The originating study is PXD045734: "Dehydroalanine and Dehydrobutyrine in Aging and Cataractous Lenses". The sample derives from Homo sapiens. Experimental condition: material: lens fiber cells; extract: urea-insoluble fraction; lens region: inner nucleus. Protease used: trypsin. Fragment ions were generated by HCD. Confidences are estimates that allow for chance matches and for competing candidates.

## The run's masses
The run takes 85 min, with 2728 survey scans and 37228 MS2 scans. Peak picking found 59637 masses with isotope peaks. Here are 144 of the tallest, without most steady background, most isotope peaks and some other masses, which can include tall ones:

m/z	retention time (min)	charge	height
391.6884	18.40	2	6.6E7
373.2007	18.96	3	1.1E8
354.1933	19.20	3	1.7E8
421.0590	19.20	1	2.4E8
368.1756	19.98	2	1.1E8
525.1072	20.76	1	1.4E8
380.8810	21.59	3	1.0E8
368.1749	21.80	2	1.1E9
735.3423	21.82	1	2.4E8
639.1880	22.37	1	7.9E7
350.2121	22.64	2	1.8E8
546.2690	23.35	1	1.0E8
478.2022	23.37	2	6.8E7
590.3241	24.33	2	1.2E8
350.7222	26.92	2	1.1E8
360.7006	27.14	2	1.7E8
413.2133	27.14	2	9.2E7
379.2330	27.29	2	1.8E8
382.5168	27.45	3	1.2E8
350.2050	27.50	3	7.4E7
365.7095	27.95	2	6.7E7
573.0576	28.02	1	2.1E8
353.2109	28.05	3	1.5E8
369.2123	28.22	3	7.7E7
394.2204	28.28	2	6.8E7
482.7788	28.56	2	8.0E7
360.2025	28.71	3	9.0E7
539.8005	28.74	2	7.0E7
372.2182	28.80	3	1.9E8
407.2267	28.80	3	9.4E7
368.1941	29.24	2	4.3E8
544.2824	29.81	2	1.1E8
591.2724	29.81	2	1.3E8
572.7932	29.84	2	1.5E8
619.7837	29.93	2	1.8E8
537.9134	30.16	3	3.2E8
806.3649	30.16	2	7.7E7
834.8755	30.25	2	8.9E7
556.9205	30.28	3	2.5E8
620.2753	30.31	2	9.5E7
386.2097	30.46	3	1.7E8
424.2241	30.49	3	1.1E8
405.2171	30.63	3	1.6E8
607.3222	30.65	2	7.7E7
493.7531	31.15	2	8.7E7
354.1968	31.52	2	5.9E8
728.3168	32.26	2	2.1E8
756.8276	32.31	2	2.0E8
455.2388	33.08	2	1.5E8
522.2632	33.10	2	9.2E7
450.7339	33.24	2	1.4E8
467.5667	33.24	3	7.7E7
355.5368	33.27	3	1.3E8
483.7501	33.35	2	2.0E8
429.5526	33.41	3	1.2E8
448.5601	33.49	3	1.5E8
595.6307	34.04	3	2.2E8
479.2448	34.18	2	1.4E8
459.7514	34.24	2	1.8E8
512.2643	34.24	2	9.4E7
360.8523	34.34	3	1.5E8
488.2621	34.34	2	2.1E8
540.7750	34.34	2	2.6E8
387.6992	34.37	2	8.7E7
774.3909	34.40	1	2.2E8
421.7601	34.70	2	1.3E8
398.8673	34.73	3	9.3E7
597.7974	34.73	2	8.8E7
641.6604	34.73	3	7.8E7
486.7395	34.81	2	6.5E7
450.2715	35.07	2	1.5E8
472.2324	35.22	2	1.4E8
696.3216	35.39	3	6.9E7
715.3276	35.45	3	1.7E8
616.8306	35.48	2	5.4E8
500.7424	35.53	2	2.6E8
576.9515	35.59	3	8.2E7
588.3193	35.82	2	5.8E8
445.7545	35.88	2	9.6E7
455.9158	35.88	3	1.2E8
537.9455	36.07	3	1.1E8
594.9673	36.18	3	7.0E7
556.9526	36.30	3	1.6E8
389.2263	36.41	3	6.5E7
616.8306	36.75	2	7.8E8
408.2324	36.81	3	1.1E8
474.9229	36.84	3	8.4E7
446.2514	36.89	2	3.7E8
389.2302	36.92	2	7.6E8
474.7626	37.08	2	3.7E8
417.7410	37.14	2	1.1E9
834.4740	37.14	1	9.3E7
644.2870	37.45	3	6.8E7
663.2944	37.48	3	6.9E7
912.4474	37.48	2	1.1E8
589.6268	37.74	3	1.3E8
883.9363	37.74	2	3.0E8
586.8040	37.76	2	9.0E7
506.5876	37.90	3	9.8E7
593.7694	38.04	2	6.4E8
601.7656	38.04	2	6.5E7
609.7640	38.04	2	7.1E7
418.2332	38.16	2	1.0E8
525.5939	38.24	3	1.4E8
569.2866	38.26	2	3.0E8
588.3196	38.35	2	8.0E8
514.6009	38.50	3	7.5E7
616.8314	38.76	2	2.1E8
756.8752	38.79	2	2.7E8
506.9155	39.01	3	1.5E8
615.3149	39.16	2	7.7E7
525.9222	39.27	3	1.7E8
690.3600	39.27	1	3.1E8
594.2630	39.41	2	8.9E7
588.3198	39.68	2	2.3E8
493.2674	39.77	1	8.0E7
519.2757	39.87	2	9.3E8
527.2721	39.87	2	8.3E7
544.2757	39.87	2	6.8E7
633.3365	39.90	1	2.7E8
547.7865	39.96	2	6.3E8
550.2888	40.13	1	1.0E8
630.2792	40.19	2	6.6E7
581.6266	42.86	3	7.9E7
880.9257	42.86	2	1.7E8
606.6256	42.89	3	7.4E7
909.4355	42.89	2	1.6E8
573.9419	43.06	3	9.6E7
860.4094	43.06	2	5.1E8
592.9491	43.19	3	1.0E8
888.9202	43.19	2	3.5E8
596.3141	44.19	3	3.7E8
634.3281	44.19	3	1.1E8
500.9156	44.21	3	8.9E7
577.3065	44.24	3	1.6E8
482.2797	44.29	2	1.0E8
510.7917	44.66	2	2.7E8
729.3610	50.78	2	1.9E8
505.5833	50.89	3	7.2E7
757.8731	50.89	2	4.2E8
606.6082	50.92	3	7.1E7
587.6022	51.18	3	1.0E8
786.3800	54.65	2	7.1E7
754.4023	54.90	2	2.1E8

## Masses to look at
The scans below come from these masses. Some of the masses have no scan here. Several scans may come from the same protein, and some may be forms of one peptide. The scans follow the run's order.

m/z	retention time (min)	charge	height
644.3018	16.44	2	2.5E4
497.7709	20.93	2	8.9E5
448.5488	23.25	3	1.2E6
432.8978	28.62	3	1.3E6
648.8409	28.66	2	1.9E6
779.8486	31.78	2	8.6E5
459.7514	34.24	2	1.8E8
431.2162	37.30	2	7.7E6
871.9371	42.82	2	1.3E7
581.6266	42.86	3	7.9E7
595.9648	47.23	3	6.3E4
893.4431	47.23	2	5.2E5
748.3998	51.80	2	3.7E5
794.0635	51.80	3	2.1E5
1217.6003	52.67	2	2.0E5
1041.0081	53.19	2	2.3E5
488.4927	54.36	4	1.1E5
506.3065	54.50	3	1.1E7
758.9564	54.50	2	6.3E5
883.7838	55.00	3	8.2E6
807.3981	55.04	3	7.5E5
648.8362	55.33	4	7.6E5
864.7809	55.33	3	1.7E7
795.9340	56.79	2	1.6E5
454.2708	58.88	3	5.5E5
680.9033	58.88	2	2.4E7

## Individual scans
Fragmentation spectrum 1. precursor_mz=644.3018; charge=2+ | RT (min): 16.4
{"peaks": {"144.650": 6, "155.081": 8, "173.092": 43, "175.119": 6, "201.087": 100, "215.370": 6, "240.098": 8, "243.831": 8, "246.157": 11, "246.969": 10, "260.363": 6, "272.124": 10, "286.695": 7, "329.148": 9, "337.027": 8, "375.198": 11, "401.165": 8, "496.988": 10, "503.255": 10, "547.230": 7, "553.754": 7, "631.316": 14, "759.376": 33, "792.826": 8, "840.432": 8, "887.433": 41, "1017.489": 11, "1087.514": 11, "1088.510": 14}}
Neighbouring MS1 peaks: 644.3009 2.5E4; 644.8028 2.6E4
Annotated peaks: 246.157 is y2+ +RA, 375.198 is y3+ +E, 503.255 is y4+ +Q, 631.316 is y5+ +Q, 759.376 is y6+ +Q, 887.433 is y7+ +Q, 1087.514 is y9+ +AE, 201.087 is b2+ +AE, 272.124 is b3+ +A, 401.165 is b4+ +E, 173.092 is a2+, 329.148 is int. AEQ, 1088.510 is y9+ iso1
Peptide call: AEAEQQQQERA
Conf.: 99%
Not ruled out: nothing close

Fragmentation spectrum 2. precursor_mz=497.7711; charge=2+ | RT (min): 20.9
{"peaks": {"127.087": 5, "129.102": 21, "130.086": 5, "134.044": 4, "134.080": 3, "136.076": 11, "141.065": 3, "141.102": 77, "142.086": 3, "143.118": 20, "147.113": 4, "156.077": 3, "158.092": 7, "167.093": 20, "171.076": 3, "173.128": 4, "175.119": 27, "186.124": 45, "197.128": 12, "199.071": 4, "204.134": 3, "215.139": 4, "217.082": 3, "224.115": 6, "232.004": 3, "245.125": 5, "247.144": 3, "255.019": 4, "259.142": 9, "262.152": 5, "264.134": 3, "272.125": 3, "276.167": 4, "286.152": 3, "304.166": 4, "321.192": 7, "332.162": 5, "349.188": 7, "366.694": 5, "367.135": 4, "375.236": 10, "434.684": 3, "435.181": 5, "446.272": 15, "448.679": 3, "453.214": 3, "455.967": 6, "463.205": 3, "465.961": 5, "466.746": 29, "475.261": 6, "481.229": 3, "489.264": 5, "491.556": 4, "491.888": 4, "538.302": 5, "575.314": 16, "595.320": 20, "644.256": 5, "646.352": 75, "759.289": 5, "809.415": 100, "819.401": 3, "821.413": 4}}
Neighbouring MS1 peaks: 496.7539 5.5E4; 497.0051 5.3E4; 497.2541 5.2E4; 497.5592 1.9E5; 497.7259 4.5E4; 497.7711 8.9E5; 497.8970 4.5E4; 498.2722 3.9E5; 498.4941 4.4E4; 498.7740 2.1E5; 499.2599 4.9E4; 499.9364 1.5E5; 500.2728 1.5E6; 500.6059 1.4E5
Annotated peaks: 175.119 is y1+ +R, 276.167 is y2+ +T, 375.236 is y3+ +V, 446.272 is y4+ +A, 575.314 is y5+ +E, 646.352 is y6+ +A, 809.415 is y7+ +Y, 186.124 is b1+ +[Carbamidomethyl]-K, 349.188 is b2+ +Y, 158.092 is y1-NH3+, 259.142 is y2-NH3+, 332.162 is b2-NH3+, 321.192 is a2+, 272.125 is int. AEA, 136.076 is imm(Y)
Peptide call: [Carbamidomethyl]-KYAEAVTR
Conf.: 80%
Not ruled out: K[Carbamidomethyl]YAEAVTR (10%)

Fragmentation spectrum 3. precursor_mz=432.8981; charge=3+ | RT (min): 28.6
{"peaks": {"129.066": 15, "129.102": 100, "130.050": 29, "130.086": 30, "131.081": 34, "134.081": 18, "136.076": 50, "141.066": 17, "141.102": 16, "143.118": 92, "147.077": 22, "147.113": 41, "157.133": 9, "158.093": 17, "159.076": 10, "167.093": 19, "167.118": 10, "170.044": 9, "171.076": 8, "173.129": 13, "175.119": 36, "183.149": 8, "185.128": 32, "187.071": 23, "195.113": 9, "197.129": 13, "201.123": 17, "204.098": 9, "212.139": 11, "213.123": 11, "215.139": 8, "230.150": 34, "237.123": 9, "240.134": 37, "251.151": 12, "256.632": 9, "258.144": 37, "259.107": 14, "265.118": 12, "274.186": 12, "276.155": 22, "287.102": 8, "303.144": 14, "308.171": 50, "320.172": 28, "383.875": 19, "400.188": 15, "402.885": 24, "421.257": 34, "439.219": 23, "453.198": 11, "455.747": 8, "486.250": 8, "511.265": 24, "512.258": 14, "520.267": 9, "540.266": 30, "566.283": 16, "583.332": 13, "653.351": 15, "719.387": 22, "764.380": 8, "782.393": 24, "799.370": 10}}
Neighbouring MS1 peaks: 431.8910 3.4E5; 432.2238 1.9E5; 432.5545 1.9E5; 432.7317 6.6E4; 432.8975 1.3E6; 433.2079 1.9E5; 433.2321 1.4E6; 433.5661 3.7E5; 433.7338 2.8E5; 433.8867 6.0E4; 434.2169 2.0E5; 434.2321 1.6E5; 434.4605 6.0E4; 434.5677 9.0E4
Annotated peaks: 147.113 is y1+ +K, 276.155 is y2+ +E, 439.219 is y3+ +Y, 540.266 is y4+ +T, 653.351 is y5+ +L, 782.393 is y6+ +E, 455.747 is y7++ +K, 520.267 is y8++ +E, 159.076 is b1+ +[Carbamidomethyl]-T, 258.144 is b2+ +V, 511.265 is b8++, 129.102 is y1-H2O+, 130.086 is y1-NH3+, 764.380 is y6-H2O+, 240.134 is b2-H2O+, 131.081 is a1+, 230.150 is a2+, 136.076 is imm(Y)
Peptide call: [Carbamidomethyl]-TVEKELTYEK
Conf.: 90%
Not ruled out: nothing close

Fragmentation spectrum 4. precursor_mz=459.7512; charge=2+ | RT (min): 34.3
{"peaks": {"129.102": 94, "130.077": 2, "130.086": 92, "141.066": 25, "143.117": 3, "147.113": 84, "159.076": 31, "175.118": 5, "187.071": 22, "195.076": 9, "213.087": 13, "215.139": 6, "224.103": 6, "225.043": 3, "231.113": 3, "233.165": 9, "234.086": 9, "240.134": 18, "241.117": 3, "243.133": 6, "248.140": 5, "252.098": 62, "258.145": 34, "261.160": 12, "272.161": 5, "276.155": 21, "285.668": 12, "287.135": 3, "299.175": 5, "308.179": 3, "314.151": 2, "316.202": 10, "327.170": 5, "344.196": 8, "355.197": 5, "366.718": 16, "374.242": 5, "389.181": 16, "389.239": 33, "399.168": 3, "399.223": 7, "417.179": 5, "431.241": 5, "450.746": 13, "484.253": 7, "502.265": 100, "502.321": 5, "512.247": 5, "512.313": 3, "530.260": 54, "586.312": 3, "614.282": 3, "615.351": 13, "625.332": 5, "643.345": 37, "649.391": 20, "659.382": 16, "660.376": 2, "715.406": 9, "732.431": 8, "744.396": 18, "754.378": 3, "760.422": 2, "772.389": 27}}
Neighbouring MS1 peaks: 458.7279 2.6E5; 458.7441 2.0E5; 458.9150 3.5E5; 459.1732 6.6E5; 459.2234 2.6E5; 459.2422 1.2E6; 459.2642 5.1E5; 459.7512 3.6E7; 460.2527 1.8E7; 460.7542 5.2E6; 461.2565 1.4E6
Annotated peaks: 147.113 is y1+ +K, 276.155 is y2+ +E, 389.239 is y3+ +L, 760.422 is y6+ +KEN, 159.076 is b1+ +[Carbamidomethyl]-T, 530.260 is b4+ +KEN, 643.345 is b5+ +L, 772.389 is b6+ +E, 129.102 is y1-H2O+, 130.086 is y1-NH3+, 258.145 is y2-H2O+, 512.247 is b4-H2O+, 625.332 is b5-H2O+, 754.378 is b6-H2O+, 502.265 is a4+, 615.351 is a5+, 450.746 is p-H2O++, 215.139 is int. LE-CO, 243.133 is int. LE
Peptide call: [Carbamidomethyl]-TKENLEK
Conf.: 75%
Not ruled out: nothing close

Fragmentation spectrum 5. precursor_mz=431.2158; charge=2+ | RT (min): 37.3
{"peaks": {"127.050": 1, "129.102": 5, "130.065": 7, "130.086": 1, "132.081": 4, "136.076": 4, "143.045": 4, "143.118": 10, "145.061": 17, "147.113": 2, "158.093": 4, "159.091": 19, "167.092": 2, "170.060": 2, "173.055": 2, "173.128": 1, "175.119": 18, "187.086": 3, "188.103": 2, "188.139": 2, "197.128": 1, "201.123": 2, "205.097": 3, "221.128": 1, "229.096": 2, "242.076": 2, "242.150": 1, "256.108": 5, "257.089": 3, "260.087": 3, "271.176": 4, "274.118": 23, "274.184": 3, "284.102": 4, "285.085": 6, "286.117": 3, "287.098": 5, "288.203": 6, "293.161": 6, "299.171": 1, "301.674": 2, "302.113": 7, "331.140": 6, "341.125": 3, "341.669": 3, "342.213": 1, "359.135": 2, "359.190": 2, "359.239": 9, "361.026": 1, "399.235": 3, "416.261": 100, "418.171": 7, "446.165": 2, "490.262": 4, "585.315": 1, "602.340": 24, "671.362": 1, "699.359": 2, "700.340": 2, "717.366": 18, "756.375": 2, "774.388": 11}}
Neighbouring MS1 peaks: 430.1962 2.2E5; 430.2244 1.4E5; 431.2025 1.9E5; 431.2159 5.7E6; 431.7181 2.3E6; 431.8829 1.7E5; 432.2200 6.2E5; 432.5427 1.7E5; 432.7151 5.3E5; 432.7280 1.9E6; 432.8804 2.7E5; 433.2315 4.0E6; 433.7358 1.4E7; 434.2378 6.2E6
Annotated peaks: 175.119 is y1+ +R, 288.203 is y2+ +L, 359.239 is y3+ +A, 416.261 is y4+ +G, 602.340 is y5+ +W, 301.674 is y5++, 717.366 is y6+ +N[Deamidated], 359.190 is y6++, 774.388 is y7+ +G, 145.061 is b2+ +SG, 260.087 is b3+ +N[Deamidated], 446.165 is b4+ +W, 158.093 is y1-NH3+, 271.176 is y2-NH3+, 342.213 is y3-NH3+, 399.235 is y4-NH3+, 585.315 is y5-NH3+, 293.161 is y5-NH3++, 700.340 is y6-NH3+, 127.050 is b2-H2O+, 242.076 is b3-H2O+, 418.171 is a4+, 173.055 is int. GN[Deamidated], 242.150 is int. GAL, 274.118 is int. N[Deamidated]W-CO, 302.113 is int. N[Deamidated]W, 359.135 is int. GN[Deamidated]W, 159.091 is imm(W)
Peptide call: SGN[Deamidated]WGALR
Conf.: 99%
Not ruled out: nothing close

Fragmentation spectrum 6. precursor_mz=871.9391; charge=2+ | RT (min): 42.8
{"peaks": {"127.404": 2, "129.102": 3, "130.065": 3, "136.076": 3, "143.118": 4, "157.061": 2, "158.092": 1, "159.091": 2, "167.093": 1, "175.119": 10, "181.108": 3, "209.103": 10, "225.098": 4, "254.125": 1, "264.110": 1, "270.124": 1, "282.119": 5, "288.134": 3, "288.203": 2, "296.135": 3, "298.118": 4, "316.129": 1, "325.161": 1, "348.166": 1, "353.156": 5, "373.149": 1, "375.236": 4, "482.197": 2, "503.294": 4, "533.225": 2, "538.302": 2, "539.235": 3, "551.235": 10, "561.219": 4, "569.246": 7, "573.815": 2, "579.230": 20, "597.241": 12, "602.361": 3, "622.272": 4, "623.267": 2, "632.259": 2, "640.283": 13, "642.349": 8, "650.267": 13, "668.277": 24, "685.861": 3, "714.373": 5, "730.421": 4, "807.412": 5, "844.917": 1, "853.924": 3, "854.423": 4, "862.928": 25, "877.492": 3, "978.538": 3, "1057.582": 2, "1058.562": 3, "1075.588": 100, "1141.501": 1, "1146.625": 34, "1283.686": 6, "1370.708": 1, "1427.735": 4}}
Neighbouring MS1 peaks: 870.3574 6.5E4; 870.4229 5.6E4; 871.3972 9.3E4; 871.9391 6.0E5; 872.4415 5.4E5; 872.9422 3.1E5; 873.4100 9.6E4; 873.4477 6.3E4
Annotated peaks: 175.119 is y1+ +R, 288.203 is y2+ +I, 375.236 is y3+ +S, 503.294 is y4+ +Q, 602.361 is y5+ +V, 730.421 is y6+ +Q, 877.492 is y7+ +F, 978.538 is y8+ +T, 1075.588 is y9+ +P, 538.302 is y9++, 1146.625 is y10+ +A, 573.815 is y10++, 1283.686 is y11+ +H, 642.349 is y11++, 1370.708 is y12+ +S, 685.861 is y12++, 1427.735 is y13+ +G, 714.373 is y13++, 807.412 is y14++ +W, 316.129 is b2+ +EW, 373.149 is b3+ +G, 597.241 is b5+ +SH, 668.277 is b6+ +A, 1141.501 is b10+, 158.092 is y1-NH3+, 1057.582 is y9-H2O+, 1058.562 is y9-NH3+, 298.118 is b2-H2O+, 579.230 is b5-H2O+, 650.267 is b6-H2O+, 288.134 is a2+, 569.246 is a5+, 640.283 is a6+, 862.928 is p-H2O++, 181.108 is int. HA-CO, 209.103 is int. HA, 225.098 is int. SH, 264.110 is int. GSH-H2O, 282.119 is int. GSH, 296.135 is int. SHA, 353.156 is int. GSHA, 159.091 is imm(W)
Peptide call: EWGSHAPTFQVQSIR
Conf.: 99%
Not ruled out: nothing close

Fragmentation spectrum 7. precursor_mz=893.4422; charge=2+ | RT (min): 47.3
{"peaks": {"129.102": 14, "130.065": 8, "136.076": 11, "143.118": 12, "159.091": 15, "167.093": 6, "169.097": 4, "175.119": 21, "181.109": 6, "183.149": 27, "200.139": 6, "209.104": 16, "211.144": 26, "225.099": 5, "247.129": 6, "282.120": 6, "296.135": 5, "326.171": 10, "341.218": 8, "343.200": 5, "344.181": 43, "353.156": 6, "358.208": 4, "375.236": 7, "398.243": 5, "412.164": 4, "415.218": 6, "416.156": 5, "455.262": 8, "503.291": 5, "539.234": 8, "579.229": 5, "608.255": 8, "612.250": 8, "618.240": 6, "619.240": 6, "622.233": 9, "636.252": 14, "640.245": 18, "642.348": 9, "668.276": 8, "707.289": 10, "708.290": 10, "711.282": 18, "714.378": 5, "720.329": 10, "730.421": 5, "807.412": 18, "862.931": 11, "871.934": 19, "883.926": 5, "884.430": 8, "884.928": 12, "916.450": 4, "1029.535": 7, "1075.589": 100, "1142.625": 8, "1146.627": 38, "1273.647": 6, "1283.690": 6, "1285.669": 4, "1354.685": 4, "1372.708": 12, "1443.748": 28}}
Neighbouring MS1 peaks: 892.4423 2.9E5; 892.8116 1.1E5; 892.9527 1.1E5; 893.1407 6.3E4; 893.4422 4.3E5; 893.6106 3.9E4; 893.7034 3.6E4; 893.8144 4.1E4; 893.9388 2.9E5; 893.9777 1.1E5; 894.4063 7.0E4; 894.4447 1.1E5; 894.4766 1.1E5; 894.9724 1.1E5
Against scan 6, this peptide measures about 43.01 Da heavier. Shared peaks include that scan's y4+, y6+, y9+, y10+, y11+, y11++, y13++ and y14++. Shifted by that mass: that scan's b3+ to 416.156, b5+ to 640.245, b6+ to 711.282.
Annotated peaks: 175.119 is y1+ +R, 375.236 is y3+ +SI, 503.291 is y4+ +Q, 730.421 is y6+ +QV, 1075.589 is y9+ +PTF, 1146.627 is y10+ +A, 1283.690 is y11+ +H, 642.348 is y11++, 714.378 is y13++ +GS, 807.412 is y14++ +W, 416.156 is b3+ +[Carbamyl]-EWG, 640.245 is b5+ +SH, 711.282 is b6+ +A, 358.208 is y3-NH3+, 622.233 is b5-H2O+, 612.250 is a5+, 884.430 is p-H2O++, 884.928 is p-NH3++, 169.097 is int. AP, 181.109 is int. HA-CO, 209.104 is int. HA, 225.099 is int. SH, 282.120 is int. GSH, 296.135 is int. SHA, 353.156 is int. GSHA, 159.091 is imm(W)
Peptide call: [Carbamyl]-EWGSHAPTFQVQSIR
Conf.: 85%
Not ruled out: nothing close

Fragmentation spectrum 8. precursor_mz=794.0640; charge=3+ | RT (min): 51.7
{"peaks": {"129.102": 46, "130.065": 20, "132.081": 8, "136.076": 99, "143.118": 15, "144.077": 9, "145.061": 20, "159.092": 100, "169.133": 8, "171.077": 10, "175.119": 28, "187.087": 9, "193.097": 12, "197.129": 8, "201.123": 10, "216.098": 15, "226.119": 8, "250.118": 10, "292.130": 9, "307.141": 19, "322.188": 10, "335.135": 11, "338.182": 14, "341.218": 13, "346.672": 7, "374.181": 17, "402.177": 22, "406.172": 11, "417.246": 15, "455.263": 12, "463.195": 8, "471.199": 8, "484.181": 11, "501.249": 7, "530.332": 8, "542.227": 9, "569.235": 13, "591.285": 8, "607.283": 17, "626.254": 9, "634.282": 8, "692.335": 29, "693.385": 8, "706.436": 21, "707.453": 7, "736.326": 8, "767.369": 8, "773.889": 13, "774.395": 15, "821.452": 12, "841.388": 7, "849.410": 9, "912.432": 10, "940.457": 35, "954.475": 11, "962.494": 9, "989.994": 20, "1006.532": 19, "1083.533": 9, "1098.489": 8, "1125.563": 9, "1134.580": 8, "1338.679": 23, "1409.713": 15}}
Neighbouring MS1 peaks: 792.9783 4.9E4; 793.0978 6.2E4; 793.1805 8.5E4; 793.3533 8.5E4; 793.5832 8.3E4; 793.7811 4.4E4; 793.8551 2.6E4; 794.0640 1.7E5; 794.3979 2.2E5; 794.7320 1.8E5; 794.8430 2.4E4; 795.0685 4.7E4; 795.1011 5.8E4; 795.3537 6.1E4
Annotated peaks: 175.119 is y1+ +R, 417.246 is y3+ +LE, 530.332 is y4+ +I, 821.452 is y6+ +QY, 1006.532 is y8+ +GQ, 1338.679 is y11+ +GFQ, 1409.713 is y12+ +A, 773.889 is y13++ +H, 940.457 is y16++ +GFE, 989.994 is y17++ +V, 145.061 is b2+ +SG, 216.098 is b3+ +A, 402.177 is b4+ +W, 501.249 is b5+ +V, 374.181 is a4+, 292.130 is int. QY, 471.199 is int. GFEH, 136.076 is imm(Y), 159.092 is imm(W), 774.395 is y13++ iso1
Peptide call: SGAWVGFEHAGFQGQQYILER
Conf.: 99%
Not ruled out: nothing close

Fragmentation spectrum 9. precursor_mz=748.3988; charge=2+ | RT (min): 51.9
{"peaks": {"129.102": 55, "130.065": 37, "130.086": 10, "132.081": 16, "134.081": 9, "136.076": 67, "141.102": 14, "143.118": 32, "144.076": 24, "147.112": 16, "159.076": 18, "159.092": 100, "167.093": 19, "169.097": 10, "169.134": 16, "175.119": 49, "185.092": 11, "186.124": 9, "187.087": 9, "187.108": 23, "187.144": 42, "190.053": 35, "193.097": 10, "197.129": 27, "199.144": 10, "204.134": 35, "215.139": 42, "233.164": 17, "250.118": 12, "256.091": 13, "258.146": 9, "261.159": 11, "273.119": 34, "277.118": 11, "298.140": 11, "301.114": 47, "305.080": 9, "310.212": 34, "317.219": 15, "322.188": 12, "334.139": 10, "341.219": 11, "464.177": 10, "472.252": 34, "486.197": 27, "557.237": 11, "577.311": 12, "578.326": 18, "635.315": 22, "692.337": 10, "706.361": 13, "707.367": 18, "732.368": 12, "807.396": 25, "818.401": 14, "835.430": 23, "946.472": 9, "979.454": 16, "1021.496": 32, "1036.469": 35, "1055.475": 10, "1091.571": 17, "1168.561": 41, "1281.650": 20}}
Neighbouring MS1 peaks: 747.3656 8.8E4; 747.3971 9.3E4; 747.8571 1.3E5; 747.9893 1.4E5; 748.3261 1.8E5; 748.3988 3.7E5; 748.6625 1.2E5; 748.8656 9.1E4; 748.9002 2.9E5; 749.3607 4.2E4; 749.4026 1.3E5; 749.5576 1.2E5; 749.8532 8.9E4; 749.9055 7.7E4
Annotated peaks: 147.112 is y1+ +K, 204.134 is y2+ +G, 317.219 is y3+ +L, 578.326 is y5+ +NF, 707.367 is y6+ +E, 835.430 is y7+ +Q, 1021.496 is y8+ +E[Carbamidomethyl], 1168.561 is y9+ +F, 1281.650 is y10+ +I, 215.139 is b2+ +LT, 129.102 is y1-H2O+, 130.086 is y1-NH3+, 186.124 is y2-H2O+, 187.108 is y2-NH3+, 818.401 is y7-NH3+, 197.129 is b2-H2O+, 310.212 is b3-H2O+, 187.144 is a2+
Peptide call: LTIFE[Carbamidomethyl]QENFLGK
Conf.: 90%
Not ruled out: nothing close

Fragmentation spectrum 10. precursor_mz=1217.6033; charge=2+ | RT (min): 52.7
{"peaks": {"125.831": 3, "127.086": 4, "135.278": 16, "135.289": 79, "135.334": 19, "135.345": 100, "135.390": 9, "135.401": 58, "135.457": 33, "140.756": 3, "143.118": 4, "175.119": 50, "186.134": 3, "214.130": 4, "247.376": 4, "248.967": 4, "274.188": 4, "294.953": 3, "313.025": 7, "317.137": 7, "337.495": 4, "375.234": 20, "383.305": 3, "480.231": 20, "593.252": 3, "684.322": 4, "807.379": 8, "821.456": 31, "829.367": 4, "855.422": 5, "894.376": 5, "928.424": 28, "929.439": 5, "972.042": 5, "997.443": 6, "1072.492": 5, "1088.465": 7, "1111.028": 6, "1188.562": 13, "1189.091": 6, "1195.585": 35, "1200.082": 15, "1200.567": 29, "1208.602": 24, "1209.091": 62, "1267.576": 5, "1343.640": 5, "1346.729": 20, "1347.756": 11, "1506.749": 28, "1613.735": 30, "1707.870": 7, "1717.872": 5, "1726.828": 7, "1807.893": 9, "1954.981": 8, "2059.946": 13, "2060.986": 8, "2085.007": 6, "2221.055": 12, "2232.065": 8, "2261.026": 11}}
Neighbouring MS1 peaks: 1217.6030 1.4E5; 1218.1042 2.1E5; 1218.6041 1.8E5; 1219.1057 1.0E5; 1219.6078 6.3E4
Annotated peaks: 175.119 is y1+ +R, 274.188 is y2+ +V, 375.234 is y3+ +T, 821.456 is y7+, 1346.729 is y12+, 1506.749 is y13+ +C[Carbamidomethyl], 1807.893 is y16+ +TAE, 1954.981 is y17+ +F, 2221.055 is y19+ +HE, 1111.028 is y19++, 214.130 is b1+ +[Carbamidomethyl]-R, 480.231 is b3+ +HE, 928.424 is b7+, 1088.465 is b8+ +C[Carbamidomethyl], 1613.735 is b13+, 807.379 is b13++, 1726.828 is b14+ +L, 2059.946 is b17+ +GFE, 1072.492 is b18-NH3++, 186.134 is a1+, 1208.602 is p-H2O++, 1209.091 is p-NH3++
Peptide call: [Carbamidomethyl]-RHEFTAEC[Carbamidomethyl]PSVLELGFETVR
Conf.: 85%
Not ruled out: nothing close

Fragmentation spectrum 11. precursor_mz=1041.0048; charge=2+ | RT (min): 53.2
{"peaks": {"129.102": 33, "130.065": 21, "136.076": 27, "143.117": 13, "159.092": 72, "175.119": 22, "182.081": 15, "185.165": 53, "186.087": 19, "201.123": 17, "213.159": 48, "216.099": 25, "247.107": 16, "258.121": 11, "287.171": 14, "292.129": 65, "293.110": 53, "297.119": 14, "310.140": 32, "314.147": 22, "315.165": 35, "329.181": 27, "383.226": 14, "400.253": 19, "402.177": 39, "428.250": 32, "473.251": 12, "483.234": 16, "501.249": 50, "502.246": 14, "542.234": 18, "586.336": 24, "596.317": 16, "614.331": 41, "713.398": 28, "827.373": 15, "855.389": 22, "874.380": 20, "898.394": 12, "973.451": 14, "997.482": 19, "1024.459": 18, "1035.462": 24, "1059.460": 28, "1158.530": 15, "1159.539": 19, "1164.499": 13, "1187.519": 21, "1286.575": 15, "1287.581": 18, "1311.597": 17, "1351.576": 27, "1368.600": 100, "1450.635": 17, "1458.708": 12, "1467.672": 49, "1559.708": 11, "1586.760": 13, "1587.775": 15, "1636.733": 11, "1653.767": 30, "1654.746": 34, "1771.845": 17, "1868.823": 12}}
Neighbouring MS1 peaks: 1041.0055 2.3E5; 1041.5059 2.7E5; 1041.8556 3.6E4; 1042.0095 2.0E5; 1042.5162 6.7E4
Annotated peaks: 182.081 is y1+ +Y, 310.140 is y2+ +Q, 827.373 is y7+, 898.394 is y8+ +A, 1035.462 is y9+ +H, 1164.499 is y10+ +E, 1311.597 is y11+ +F, 1368.600 is y12+ +G, 1467.672 is y13+ +V, 1653.767 is y14+ +W, 1868.823 is y17+ +SGA, 213.159 is b2+ +VL, 428.250 is b5+ +SGA, 614.331 is b6+ +W, 713.398 is b7+ +V, 1458.708 is b14+, 1586.760 is b15+ +Q, 1771.845 is b17+ +GQ, 292.129 is y2-H2O+, 293.110 is y2-NH3+, 1351.576 is y12-NH3+, 1450.635 is y13-NH3+, 1636.733 is y14-NH3+, 596.317 is b6-H2O+, 185.165 is a2+, 400.253 is a5+, 586.336 is a6+, 186.087 is int. QG, 201.123 is int. LS, 216.099 is int. SGA, 258.121 is int. AW, 314.147 is int. QGQ, 329.181 is int. LSGA, 402.177 is int. SGAW, 136.076 is imm(Y), 159.092 is imm(W), 1587.775 is b15+ iso1
Peptide call: VLSGAWVGFEHAGFQGQQY
Conf.: 99%
Not ruled out: nothing close

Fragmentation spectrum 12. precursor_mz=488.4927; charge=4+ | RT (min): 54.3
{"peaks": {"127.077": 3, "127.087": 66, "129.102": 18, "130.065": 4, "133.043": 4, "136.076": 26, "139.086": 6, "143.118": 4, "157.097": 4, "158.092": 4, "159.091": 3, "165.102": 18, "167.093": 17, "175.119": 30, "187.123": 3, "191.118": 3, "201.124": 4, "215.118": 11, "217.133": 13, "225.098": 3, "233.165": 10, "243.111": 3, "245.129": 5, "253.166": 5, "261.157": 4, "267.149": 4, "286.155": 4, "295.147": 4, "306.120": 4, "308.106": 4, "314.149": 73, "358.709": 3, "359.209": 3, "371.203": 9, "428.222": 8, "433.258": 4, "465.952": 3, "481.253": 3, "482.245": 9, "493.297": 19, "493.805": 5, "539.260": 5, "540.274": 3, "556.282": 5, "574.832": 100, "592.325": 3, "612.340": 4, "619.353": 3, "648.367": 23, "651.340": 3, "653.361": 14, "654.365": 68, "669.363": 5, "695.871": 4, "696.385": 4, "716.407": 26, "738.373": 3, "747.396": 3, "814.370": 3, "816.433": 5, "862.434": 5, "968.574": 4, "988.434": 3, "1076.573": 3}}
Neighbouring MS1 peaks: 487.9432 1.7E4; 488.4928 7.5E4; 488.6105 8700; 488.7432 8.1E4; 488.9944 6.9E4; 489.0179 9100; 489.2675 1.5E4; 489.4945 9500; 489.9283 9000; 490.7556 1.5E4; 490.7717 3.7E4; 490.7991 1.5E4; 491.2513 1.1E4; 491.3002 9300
Annotated peaks: 428.222 is y3+ +H[Carbamidomethyl]SK, 556.282 is y4+ +Q, 669.363 is y5+ +I, 816.433 is y6+ +F, 1076.573 is y8+ +LF, 612.340 is y9++ +F, 308.106 is b2+ +FC[Carbamidomethyl], 988.434 is b8+, 129.102 is y1-H2O+, 539.260 is y4-NH3+, 133.043 is imm(C(cam))
Peptide call: FC[Carbamidomethyl]ADHPFLFFIQH[Carbamidomethyl]SK
Conf.: 40%
Not ruled out: nothing close

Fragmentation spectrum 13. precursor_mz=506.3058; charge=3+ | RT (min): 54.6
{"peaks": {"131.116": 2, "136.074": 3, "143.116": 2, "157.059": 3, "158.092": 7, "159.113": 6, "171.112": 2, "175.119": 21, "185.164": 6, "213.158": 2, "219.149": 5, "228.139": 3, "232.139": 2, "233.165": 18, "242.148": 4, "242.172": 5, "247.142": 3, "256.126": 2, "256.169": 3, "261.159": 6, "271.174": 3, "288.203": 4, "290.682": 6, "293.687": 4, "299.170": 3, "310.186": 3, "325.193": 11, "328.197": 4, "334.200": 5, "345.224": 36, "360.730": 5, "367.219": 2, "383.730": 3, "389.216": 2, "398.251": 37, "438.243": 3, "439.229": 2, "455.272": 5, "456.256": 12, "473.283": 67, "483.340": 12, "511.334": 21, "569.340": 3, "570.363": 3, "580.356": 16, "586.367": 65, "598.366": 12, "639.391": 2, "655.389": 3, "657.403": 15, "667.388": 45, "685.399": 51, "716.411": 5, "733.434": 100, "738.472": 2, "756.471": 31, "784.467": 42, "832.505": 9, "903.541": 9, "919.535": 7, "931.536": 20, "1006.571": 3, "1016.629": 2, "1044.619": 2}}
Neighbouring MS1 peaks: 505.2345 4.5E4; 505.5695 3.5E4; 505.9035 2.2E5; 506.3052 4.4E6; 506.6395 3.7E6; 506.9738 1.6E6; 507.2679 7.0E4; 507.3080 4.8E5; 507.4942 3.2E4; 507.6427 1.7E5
Annotated peaks: 175.119 is y1+ +R, 288.203 is y2+ +L, 345.224 is y3+ +G, 473.283 is y4+ +Q, 586.367 is y5+ +L, 293.687 is y5++, 733.434 is y6+ +F, 367.219 is y6++, 832.505 is y7+ +V, 919.535 is y8+ +S, 1006.571 is y9+ +S, 398.251 is b4+, 511.334 is b5+ +I, 256.169 is b5++, 598.366 is b6+ +S, 685.399 is b7+ +S, 784.467 is b8+ +V, 931.536 is b9+ +F, 1044.619 is b10+ +L, 158.092 is y1-NH3+, 271.174 is y2-NH3+, 328.197 is y3-NH3+, 455.272 is y4-H2O+, 456.256 is y4-NH3+, 569.340 is y5-NH3+, 716.411 is y6-NH3+, 580.356 is b6-H2O+, 290.682 is b6-H2O++, 667.388 is b7-H2O+, 334.200 is b7-H2O++, 383.730 is b8-H2O++, 483.340 is a5+, 657.403 is a7+, 756.471 is a8+, 903.541 is a9+, 1016.629 is a10+, 143.116 is int. LG-CO, 171.112 is int. LG, 219.149 is int. VF-CO, 233.165 is int. FL-CO, 242.148 is int. LQ, 247.142 is int. VF, 261.159 is int. FL, 299.170 is int. LQG, 389.216 is int. FLQ
Peptide call: RALGISSVFLQGLR
Conf.: 99%
Not ruled out: nothing close

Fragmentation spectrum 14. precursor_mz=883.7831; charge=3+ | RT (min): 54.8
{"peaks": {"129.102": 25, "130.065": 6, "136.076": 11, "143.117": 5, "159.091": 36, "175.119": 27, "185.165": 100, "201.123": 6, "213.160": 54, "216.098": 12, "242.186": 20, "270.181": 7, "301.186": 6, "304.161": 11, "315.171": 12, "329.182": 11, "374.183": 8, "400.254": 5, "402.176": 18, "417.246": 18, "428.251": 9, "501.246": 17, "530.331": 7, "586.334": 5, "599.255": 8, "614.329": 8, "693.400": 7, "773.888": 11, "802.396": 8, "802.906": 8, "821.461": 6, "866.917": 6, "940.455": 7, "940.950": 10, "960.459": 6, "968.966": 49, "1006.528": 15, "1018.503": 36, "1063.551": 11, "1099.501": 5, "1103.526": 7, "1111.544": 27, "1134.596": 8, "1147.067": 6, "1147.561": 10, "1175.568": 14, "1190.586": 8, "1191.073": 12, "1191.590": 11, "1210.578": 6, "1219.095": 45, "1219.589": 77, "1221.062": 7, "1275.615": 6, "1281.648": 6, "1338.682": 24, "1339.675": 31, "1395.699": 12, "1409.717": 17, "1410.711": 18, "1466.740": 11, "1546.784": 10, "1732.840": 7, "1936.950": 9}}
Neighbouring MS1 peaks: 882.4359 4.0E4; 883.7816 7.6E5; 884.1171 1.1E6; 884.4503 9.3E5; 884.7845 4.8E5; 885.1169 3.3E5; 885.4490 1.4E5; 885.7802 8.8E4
Annotated peaks: 175.119 is y1+ +R, 304.161 is y2+ +E, 417.246 is y3+ +L, 530.331 is y4+ +I, 693.400 is y5+ +Y, 821.461 is y6+ +Q, 1006.528 is y8+ +GQ, 1134.596 is y9+ +Q, 1281.648 is y10+ +F, 1338.682 is y11+ +G, 1409.717 is y12+ +A, 1546.784 is y13+ +H, 773.888 is y13++, 1732.840 is y14+ +E[Carbamidomethyl], 866.917 is y14++, 940.455 is y15++ +F, 1936.950 is y16+ +G, 968.966 is y16++, 1018.503 is y17++ +V, 1111.544 is y18++ +W, 1147.067 is y19++ +A, 1175.568 is y20++ +G, 1219.095 is y21++ +S, 1275.615 is y22++ +L, 213.160 is b2+ +VL, 428.251 is b5+ +SGA, 614.329 is b6+ +W, 960.459 is y16-NH3++, 1210.578 is y21-NH3++, 185.165 is a2+, 400.254 is a5+, 586.334 is a6+, 201.123 is int. LS, 216.098 is int. SGA, 329.182 is int. LSGA, 402.176 is int. SGAW, 136.076 is imm(Y), 159.091 is imm(W), 940.950 is y15++ iso1, 1147.561 is y19++ iso1, 1219.589 is y21++ iso1, 1339.675 is y11+ iso1, 1410.711 is y12+ iso1
Peptide call: VLSGAWVGFE[Carbamidomethyl]HAGFQGQQYILER
Conf.: 50%
Not ruled out: VLSGAWVGFEH[Carbamidomethyl]AGFQGQQYILER (25%)

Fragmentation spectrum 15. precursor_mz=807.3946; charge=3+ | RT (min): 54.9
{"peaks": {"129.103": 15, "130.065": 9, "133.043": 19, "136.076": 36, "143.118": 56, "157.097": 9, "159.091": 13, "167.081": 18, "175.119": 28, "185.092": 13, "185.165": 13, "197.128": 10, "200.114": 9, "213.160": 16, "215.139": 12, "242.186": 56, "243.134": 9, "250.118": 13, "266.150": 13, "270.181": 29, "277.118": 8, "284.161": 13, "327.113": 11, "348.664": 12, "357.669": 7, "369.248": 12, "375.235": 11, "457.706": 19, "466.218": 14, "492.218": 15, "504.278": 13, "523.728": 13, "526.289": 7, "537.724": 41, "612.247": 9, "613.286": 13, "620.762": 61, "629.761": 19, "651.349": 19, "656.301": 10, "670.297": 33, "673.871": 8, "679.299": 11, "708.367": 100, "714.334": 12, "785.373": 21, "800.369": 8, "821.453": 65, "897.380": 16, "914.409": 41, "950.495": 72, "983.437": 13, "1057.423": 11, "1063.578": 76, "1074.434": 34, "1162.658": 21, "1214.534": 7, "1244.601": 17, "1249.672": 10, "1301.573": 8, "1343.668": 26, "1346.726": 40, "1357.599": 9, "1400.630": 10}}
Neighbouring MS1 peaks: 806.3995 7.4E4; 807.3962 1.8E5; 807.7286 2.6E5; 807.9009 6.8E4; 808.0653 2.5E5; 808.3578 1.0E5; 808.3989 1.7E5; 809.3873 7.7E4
Compared with scan 10, this peptide measures about 14.03 Da lighter. The peaks in common include scan 10's y1+, y3+, y7+ and y12+. Shifted by that mass, divided by the ion's charge: that scan's b7+ to 914.409, b8+ to 1074.434, b13++ to 800.369.
Annotated peaks: 175.119 is y1+ +R, 375.235 is y3+ +TV, 504.278 is y4+ +E, 651.349 is y5+ +F, 708.367 is y6+ +G, 821.453 is y7+ +L, 950.495 is y8+ +E, 1063.578 is y9+ +L, 1162.658 is y10+ +V, 1249.672 is y11+ +S, 1346.726 is y12+ +P, 673.871 is y12++, 200.114 is b1+ +[Carbamyl]-R, 466.218 is b3+ +HE, 613.286 is b4+ +F, 714.334 is b5+ +T, 357.669 is b5++, 785.373 is b6+ +A, 914.409 is b7+ +E, 457.706 is b7++, 1074.434 is b8+ +C[Carbamidomethyl], 537.724 is b8++, 629.761 is b10++ +PS, 1357.599 is b11+ +V, 679.299 is b11++, 800.369 is b13++ +LE, 348.664 is b5-H2O++, 897.380 is b7-NH3+, 1057.423 is b8-NH3+, 620.762 is b10-H2O++, 670.297 is b11-H2O++, 157.097 is int. PS-CO, 167.081 is int. PS-H2O, 185.092 is int. PS, 185.165 is int. VL-CO, 213.160 is int. VL, 215.139 is int. LE-CO, 243.134 is int. LE, 266.150 is int. PSV-H2O, 277.118 is int. EF, 284.161 is int. PSV, 526.289 is int. PSVLE, 133.043 is imm(C(cam))
Peptide call: [Carbamyl]-RHEFTAEC[Carbamidomethyl]PSVLELGFETVR
Conf.: 85%
Not ruled out: nothing close

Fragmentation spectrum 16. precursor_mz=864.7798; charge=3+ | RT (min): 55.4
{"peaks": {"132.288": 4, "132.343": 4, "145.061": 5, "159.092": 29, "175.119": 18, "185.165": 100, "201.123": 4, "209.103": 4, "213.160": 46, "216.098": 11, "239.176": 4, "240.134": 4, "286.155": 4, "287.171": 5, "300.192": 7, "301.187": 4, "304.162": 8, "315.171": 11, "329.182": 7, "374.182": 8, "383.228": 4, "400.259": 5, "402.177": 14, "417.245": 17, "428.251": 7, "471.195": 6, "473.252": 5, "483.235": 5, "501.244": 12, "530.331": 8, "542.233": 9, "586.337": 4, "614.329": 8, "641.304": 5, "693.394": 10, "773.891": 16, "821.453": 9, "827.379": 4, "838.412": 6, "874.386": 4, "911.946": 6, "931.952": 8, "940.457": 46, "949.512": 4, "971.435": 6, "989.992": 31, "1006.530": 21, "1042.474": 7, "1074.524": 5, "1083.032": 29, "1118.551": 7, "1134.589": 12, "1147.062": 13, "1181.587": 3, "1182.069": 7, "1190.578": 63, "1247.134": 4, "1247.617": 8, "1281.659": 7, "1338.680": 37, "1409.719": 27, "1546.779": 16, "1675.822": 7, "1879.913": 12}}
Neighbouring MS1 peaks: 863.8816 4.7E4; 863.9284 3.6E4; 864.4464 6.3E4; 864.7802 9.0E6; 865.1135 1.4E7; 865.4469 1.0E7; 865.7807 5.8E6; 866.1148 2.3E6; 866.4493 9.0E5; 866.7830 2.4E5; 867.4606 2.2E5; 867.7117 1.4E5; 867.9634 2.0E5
Against scan 8, this peptide measures about 212.15 Da heavier. Recurring here: that scan's y4+, y6+, y8+, y11+, y12+, y13++, y16++ and y17++. Moved by the same mass: that scan's b3+ to 428.251 (b5+ here), b4+ to 614.329 (b6+ here).
Annotated peaks: 175.119 is y1+ +R, 304.162 is y2+ +E, 417.245 is y3+ +L, 530.331 is y4+ +I, 693.394 is y5+ +Y, 821.453 is y6+ +Q, 949.512 is y7+ +Q, 1006.530 is y8+ +G, 1134.589 is y9+ +Q, 1281.659 is y10+ +F, 1338.680 is y11+ +G, 1409.719 is y12+ +A, 1546.779 is y13+ +H, 773.891 is y13++, 1675.822 is y14+ +E, 838.412 is y14++, 911.946 is y15++ +F, 1879.913 is y16+ +G, 940.457 is y16++, 989.992 is y17++ +V, 1083.032 is y18++ +W, 1118.551 is y19++ +A, 1147.062 is y20++ +G, 1190.578 is y21++ +S, 213.160 is b2+ +VL, 300.192 is b3+ +S, 428.251 is b5+ +GA, 614.329 is b6+ +W, 931.952 is y16-NH3++, 1074.524 is y18-NH3++, 1182.069 is y21-NH3++, 185.165 is a2+, 586.337 is a6+, 145.061 is int. SG, 201.123 is int. LS, 209.103 is int. HA, 216.098 is int. SGA, 286.155 is int. WV, 329.182 is int. LSGA, 402.177 is int. SGAW, 159.092 is imm(W)
Peptide call: VLSGAWVGFEHAGFQGQQYILER
Conf.: 99%
Not ruled out: nothing close

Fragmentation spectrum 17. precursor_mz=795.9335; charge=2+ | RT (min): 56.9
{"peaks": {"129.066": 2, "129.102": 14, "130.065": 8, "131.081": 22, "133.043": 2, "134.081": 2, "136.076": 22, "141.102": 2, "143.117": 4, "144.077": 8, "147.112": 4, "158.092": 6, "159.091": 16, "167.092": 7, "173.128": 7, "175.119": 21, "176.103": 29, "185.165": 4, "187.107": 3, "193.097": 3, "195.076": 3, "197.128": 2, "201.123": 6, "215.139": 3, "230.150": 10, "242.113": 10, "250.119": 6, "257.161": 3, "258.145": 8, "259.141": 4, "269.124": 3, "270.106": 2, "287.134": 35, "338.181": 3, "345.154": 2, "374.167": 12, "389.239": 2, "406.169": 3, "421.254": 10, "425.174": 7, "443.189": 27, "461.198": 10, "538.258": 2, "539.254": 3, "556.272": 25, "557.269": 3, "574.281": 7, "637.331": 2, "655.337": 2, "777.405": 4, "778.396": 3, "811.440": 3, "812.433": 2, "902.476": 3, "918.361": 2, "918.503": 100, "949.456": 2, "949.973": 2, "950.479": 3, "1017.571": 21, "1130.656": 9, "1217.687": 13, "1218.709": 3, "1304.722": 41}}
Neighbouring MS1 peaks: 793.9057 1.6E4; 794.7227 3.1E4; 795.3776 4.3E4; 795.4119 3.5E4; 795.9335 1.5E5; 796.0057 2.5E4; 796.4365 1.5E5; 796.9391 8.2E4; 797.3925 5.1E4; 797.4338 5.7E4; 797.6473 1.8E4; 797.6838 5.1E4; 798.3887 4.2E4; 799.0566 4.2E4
Annotated peaks: 175.119 is y1+ +R, 421.254 is y3+ +FV, 637.331 is y5+ +TD, 918.503 is y8+ +PAL, 1017.571 is y9+ +V, 1130.656 is y10+ +L, 1217.687 is y11+ +S, 1304.722 is y12+ +S, 287.134 is b2+ +[Carbamidomethyl]-TQ, 374.167 is b3+ +S, 461.198 is b4+ +S, 574.281 is b5+ +L, 158.092 is y1-NH3+, 257.161 is y2-NH3+, 269.124 is b2-H2O+, 270.106 is b2-NH3+, 443.189 is b4-H2O+, 556.272 is b5-H2O+, 655.337 is b6-H2O+, 131.081 is a1+, 259.141 is a2+, 173.128 is int. SL-CO, 197.128 is int. VP, 201.123 is int. SL, 215.139 is int. LT
Peptide call: [Carbamidomethyl]-TQSSLVPALTDFVR
Conf.: 70%
Not ruled out: nothing close

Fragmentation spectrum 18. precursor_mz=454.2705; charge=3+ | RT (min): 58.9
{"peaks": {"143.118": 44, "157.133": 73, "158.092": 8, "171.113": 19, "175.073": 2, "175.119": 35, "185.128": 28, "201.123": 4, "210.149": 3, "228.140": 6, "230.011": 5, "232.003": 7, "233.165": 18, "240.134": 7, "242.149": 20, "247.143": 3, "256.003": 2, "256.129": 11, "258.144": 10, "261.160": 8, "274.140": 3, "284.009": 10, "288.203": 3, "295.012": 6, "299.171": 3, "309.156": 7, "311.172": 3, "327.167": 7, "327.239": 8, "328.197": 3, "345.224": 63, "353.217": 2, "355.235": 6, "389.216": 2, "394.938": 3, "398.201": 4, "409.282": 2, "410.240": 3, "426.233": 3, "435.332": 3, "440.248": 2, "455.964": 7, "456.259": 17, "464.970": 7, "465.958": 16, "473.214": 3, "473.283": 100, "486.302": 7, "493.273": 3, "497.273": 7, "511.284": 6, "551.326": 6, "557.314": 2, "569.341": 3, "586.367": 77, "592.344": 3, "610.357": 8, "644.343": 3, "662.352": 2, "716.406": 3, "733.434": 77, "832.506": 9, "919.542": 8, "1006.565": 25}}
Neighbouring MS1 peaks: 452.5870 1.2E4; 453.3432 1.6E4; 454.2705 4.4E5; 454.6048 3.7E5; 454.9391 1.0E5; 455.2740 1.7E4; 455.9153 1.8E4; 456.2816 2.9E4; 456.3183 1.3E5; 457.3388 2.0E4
Against scan 13, the neutral mass is about 156.11 Da lighter. Shared peaks include scan 13's y2+, y3+, y4+, y5+, y6+, y7+, y8+ and y9+. Shifted by that mass: that scan's b4+ to 242.149 (b3+ here), b5+ to 355.235 (b4+ here).
Annotated peaks: 175.119 is y1+ +R, 288.203 is y2+ +L, 345.224 is y3+ +G, 473.283 is y4+ +Q, 586.367 is y5+ +L, 733.434 is y6+ +F, 832.506 is y7+ +V, 919.542 is y8+ +S, 1006.565 is y9+ +S, 185.128 is b2+ +AL, 242.149 is b3+ +G, 355.235 is b4+ +I, 158.092 is y1-NH3+, 328.197 is y3-NH3+, 456.259 is y4-NH3+, 569.341 is y5-NH3+, 716.406 is y6-NH3+, 551.326 is y10-H2O++, 511.284 is b6-H2O+, 610.357 is b7-H2O+, 157.133 is a2+, 327.239 is a4+, 143.118 is int. LG-CO, 171.113 is int. LG, 175.073 is int. SS, 201.123 is int. IS, 233.165 is int. FL-CO, 240.134 is int. GIS-H2O, 247.143 is int. VF, 256.129 is int. SSV-H2O, 258.144 is int. GIS, 261.160 is int. FL, 274.140 is int. SSV, 299.171 is int. LQG, 389.216 is int. FLQ
Peptide call: ALGISSVFLQGLR
Conf.: 99%
Not ruled out: nothing close

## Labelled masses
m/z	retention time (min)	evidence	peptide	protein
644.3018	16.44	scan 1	AEAEQQQQERA	BFSP2
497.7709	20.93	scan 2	[Carbamidomethyl]-KYAEAVTR (site uncertain)	PGK1
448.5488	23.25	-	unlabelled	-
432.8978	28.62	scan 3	[Carbamidomethyl]-TVEKELTYEK	SERPINB6
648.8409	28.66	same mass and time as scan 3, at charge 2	[Carbamidomethyl]-TVEKELTYEK	SERPINB6
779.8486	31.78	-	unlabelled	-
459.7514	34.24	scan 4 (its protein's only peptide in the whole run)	[Carbamidomethyl]-TKENLEK (uncertain)	CAVIN1, if the peptide is right (rests on one peptide)
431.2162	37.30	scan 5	SGN[Deamidated]WGALR	BFSP2
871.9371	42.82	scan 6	EWGSHAPTFQVQSIR	CRYBA4
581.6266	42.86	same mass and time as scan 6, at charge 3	EWGSHAPTFQVQSIR	CRYBA4
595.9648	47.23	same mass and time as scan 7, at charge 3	[Carbamyl]-EWGSHAPTFQVQSIR	CRYBA4
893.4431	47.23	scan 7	[Carbamyl]-EWGSHAPTFQVQSIR	CRYBA4
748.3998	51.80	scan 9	LTIFE[Carbamidomethyl]QENFLGK	CRYBA4
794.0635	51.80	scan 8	SGAWVGFEHAGFQGQQYILER	CRYBA4
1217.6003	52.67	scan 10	[Carbamidomethyl]-RHEFTAEC[Carbamidomethyl]PSVLELGFETVR	CRYBA4
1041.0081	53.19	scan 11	VLSGAWVGFEHAGFQGQQY	CRYBA4
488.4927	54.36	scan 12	FC[Carbamidomethyl]ADHPFLFFIQH[Carbamidomethyl]SK (only a guess)	SERPINB6, if the peptide is right
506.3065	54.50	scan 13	RALGISSVFLQGLR	BFSP2
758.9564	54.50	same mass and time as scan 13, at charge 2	RALGISSVFLQGLR	BFSP2
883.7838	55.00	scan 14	VLSGAWVGFE[Carbamidomethyl]HAGFQGQQYILER (only a guess)	CRYBA4, if the peptide is right
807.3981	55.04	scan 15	[Carbamyl]-RHEFTAEC[Carbamidomethyl]PSVLELGFETVR	CRYBA4
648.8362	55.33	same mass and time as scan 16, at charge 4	VLSGAWVGFEHAGFQGQQYILER	CRYBA4
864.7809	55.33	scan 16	VLSGAWVGFEHAGFQGQQYILER	CRYBA4
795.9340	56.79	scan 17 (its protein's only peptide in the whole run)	[Carbamidomethyl]-TQSSLVPALTDFVR (uncertain)	CUTA, if the peptide is right (rests on one peptide)
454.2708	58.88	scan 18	ALGISSVFLQGLR	BFSP2
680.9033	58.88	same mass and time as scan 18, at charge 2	ALGISSVFLQGLR	BFSP2

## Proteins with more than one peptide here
- Scans 1, 5, 13 and 18: 4 peptides of Phakinin (BFSP2, Q13515). These scans cover residues 76-89, 147-154 and 379-389 of its 415 residues.
- Scans 6, 7, 8, 9, 10, 11, 15 and 16: 6 peptides of Beta-crystallin A4 (CRYBA4, P53673). These scans cover residues 26-45, 49-71, 107-118 and 178-192 of its 196 residues. Scan 14 may belong here too.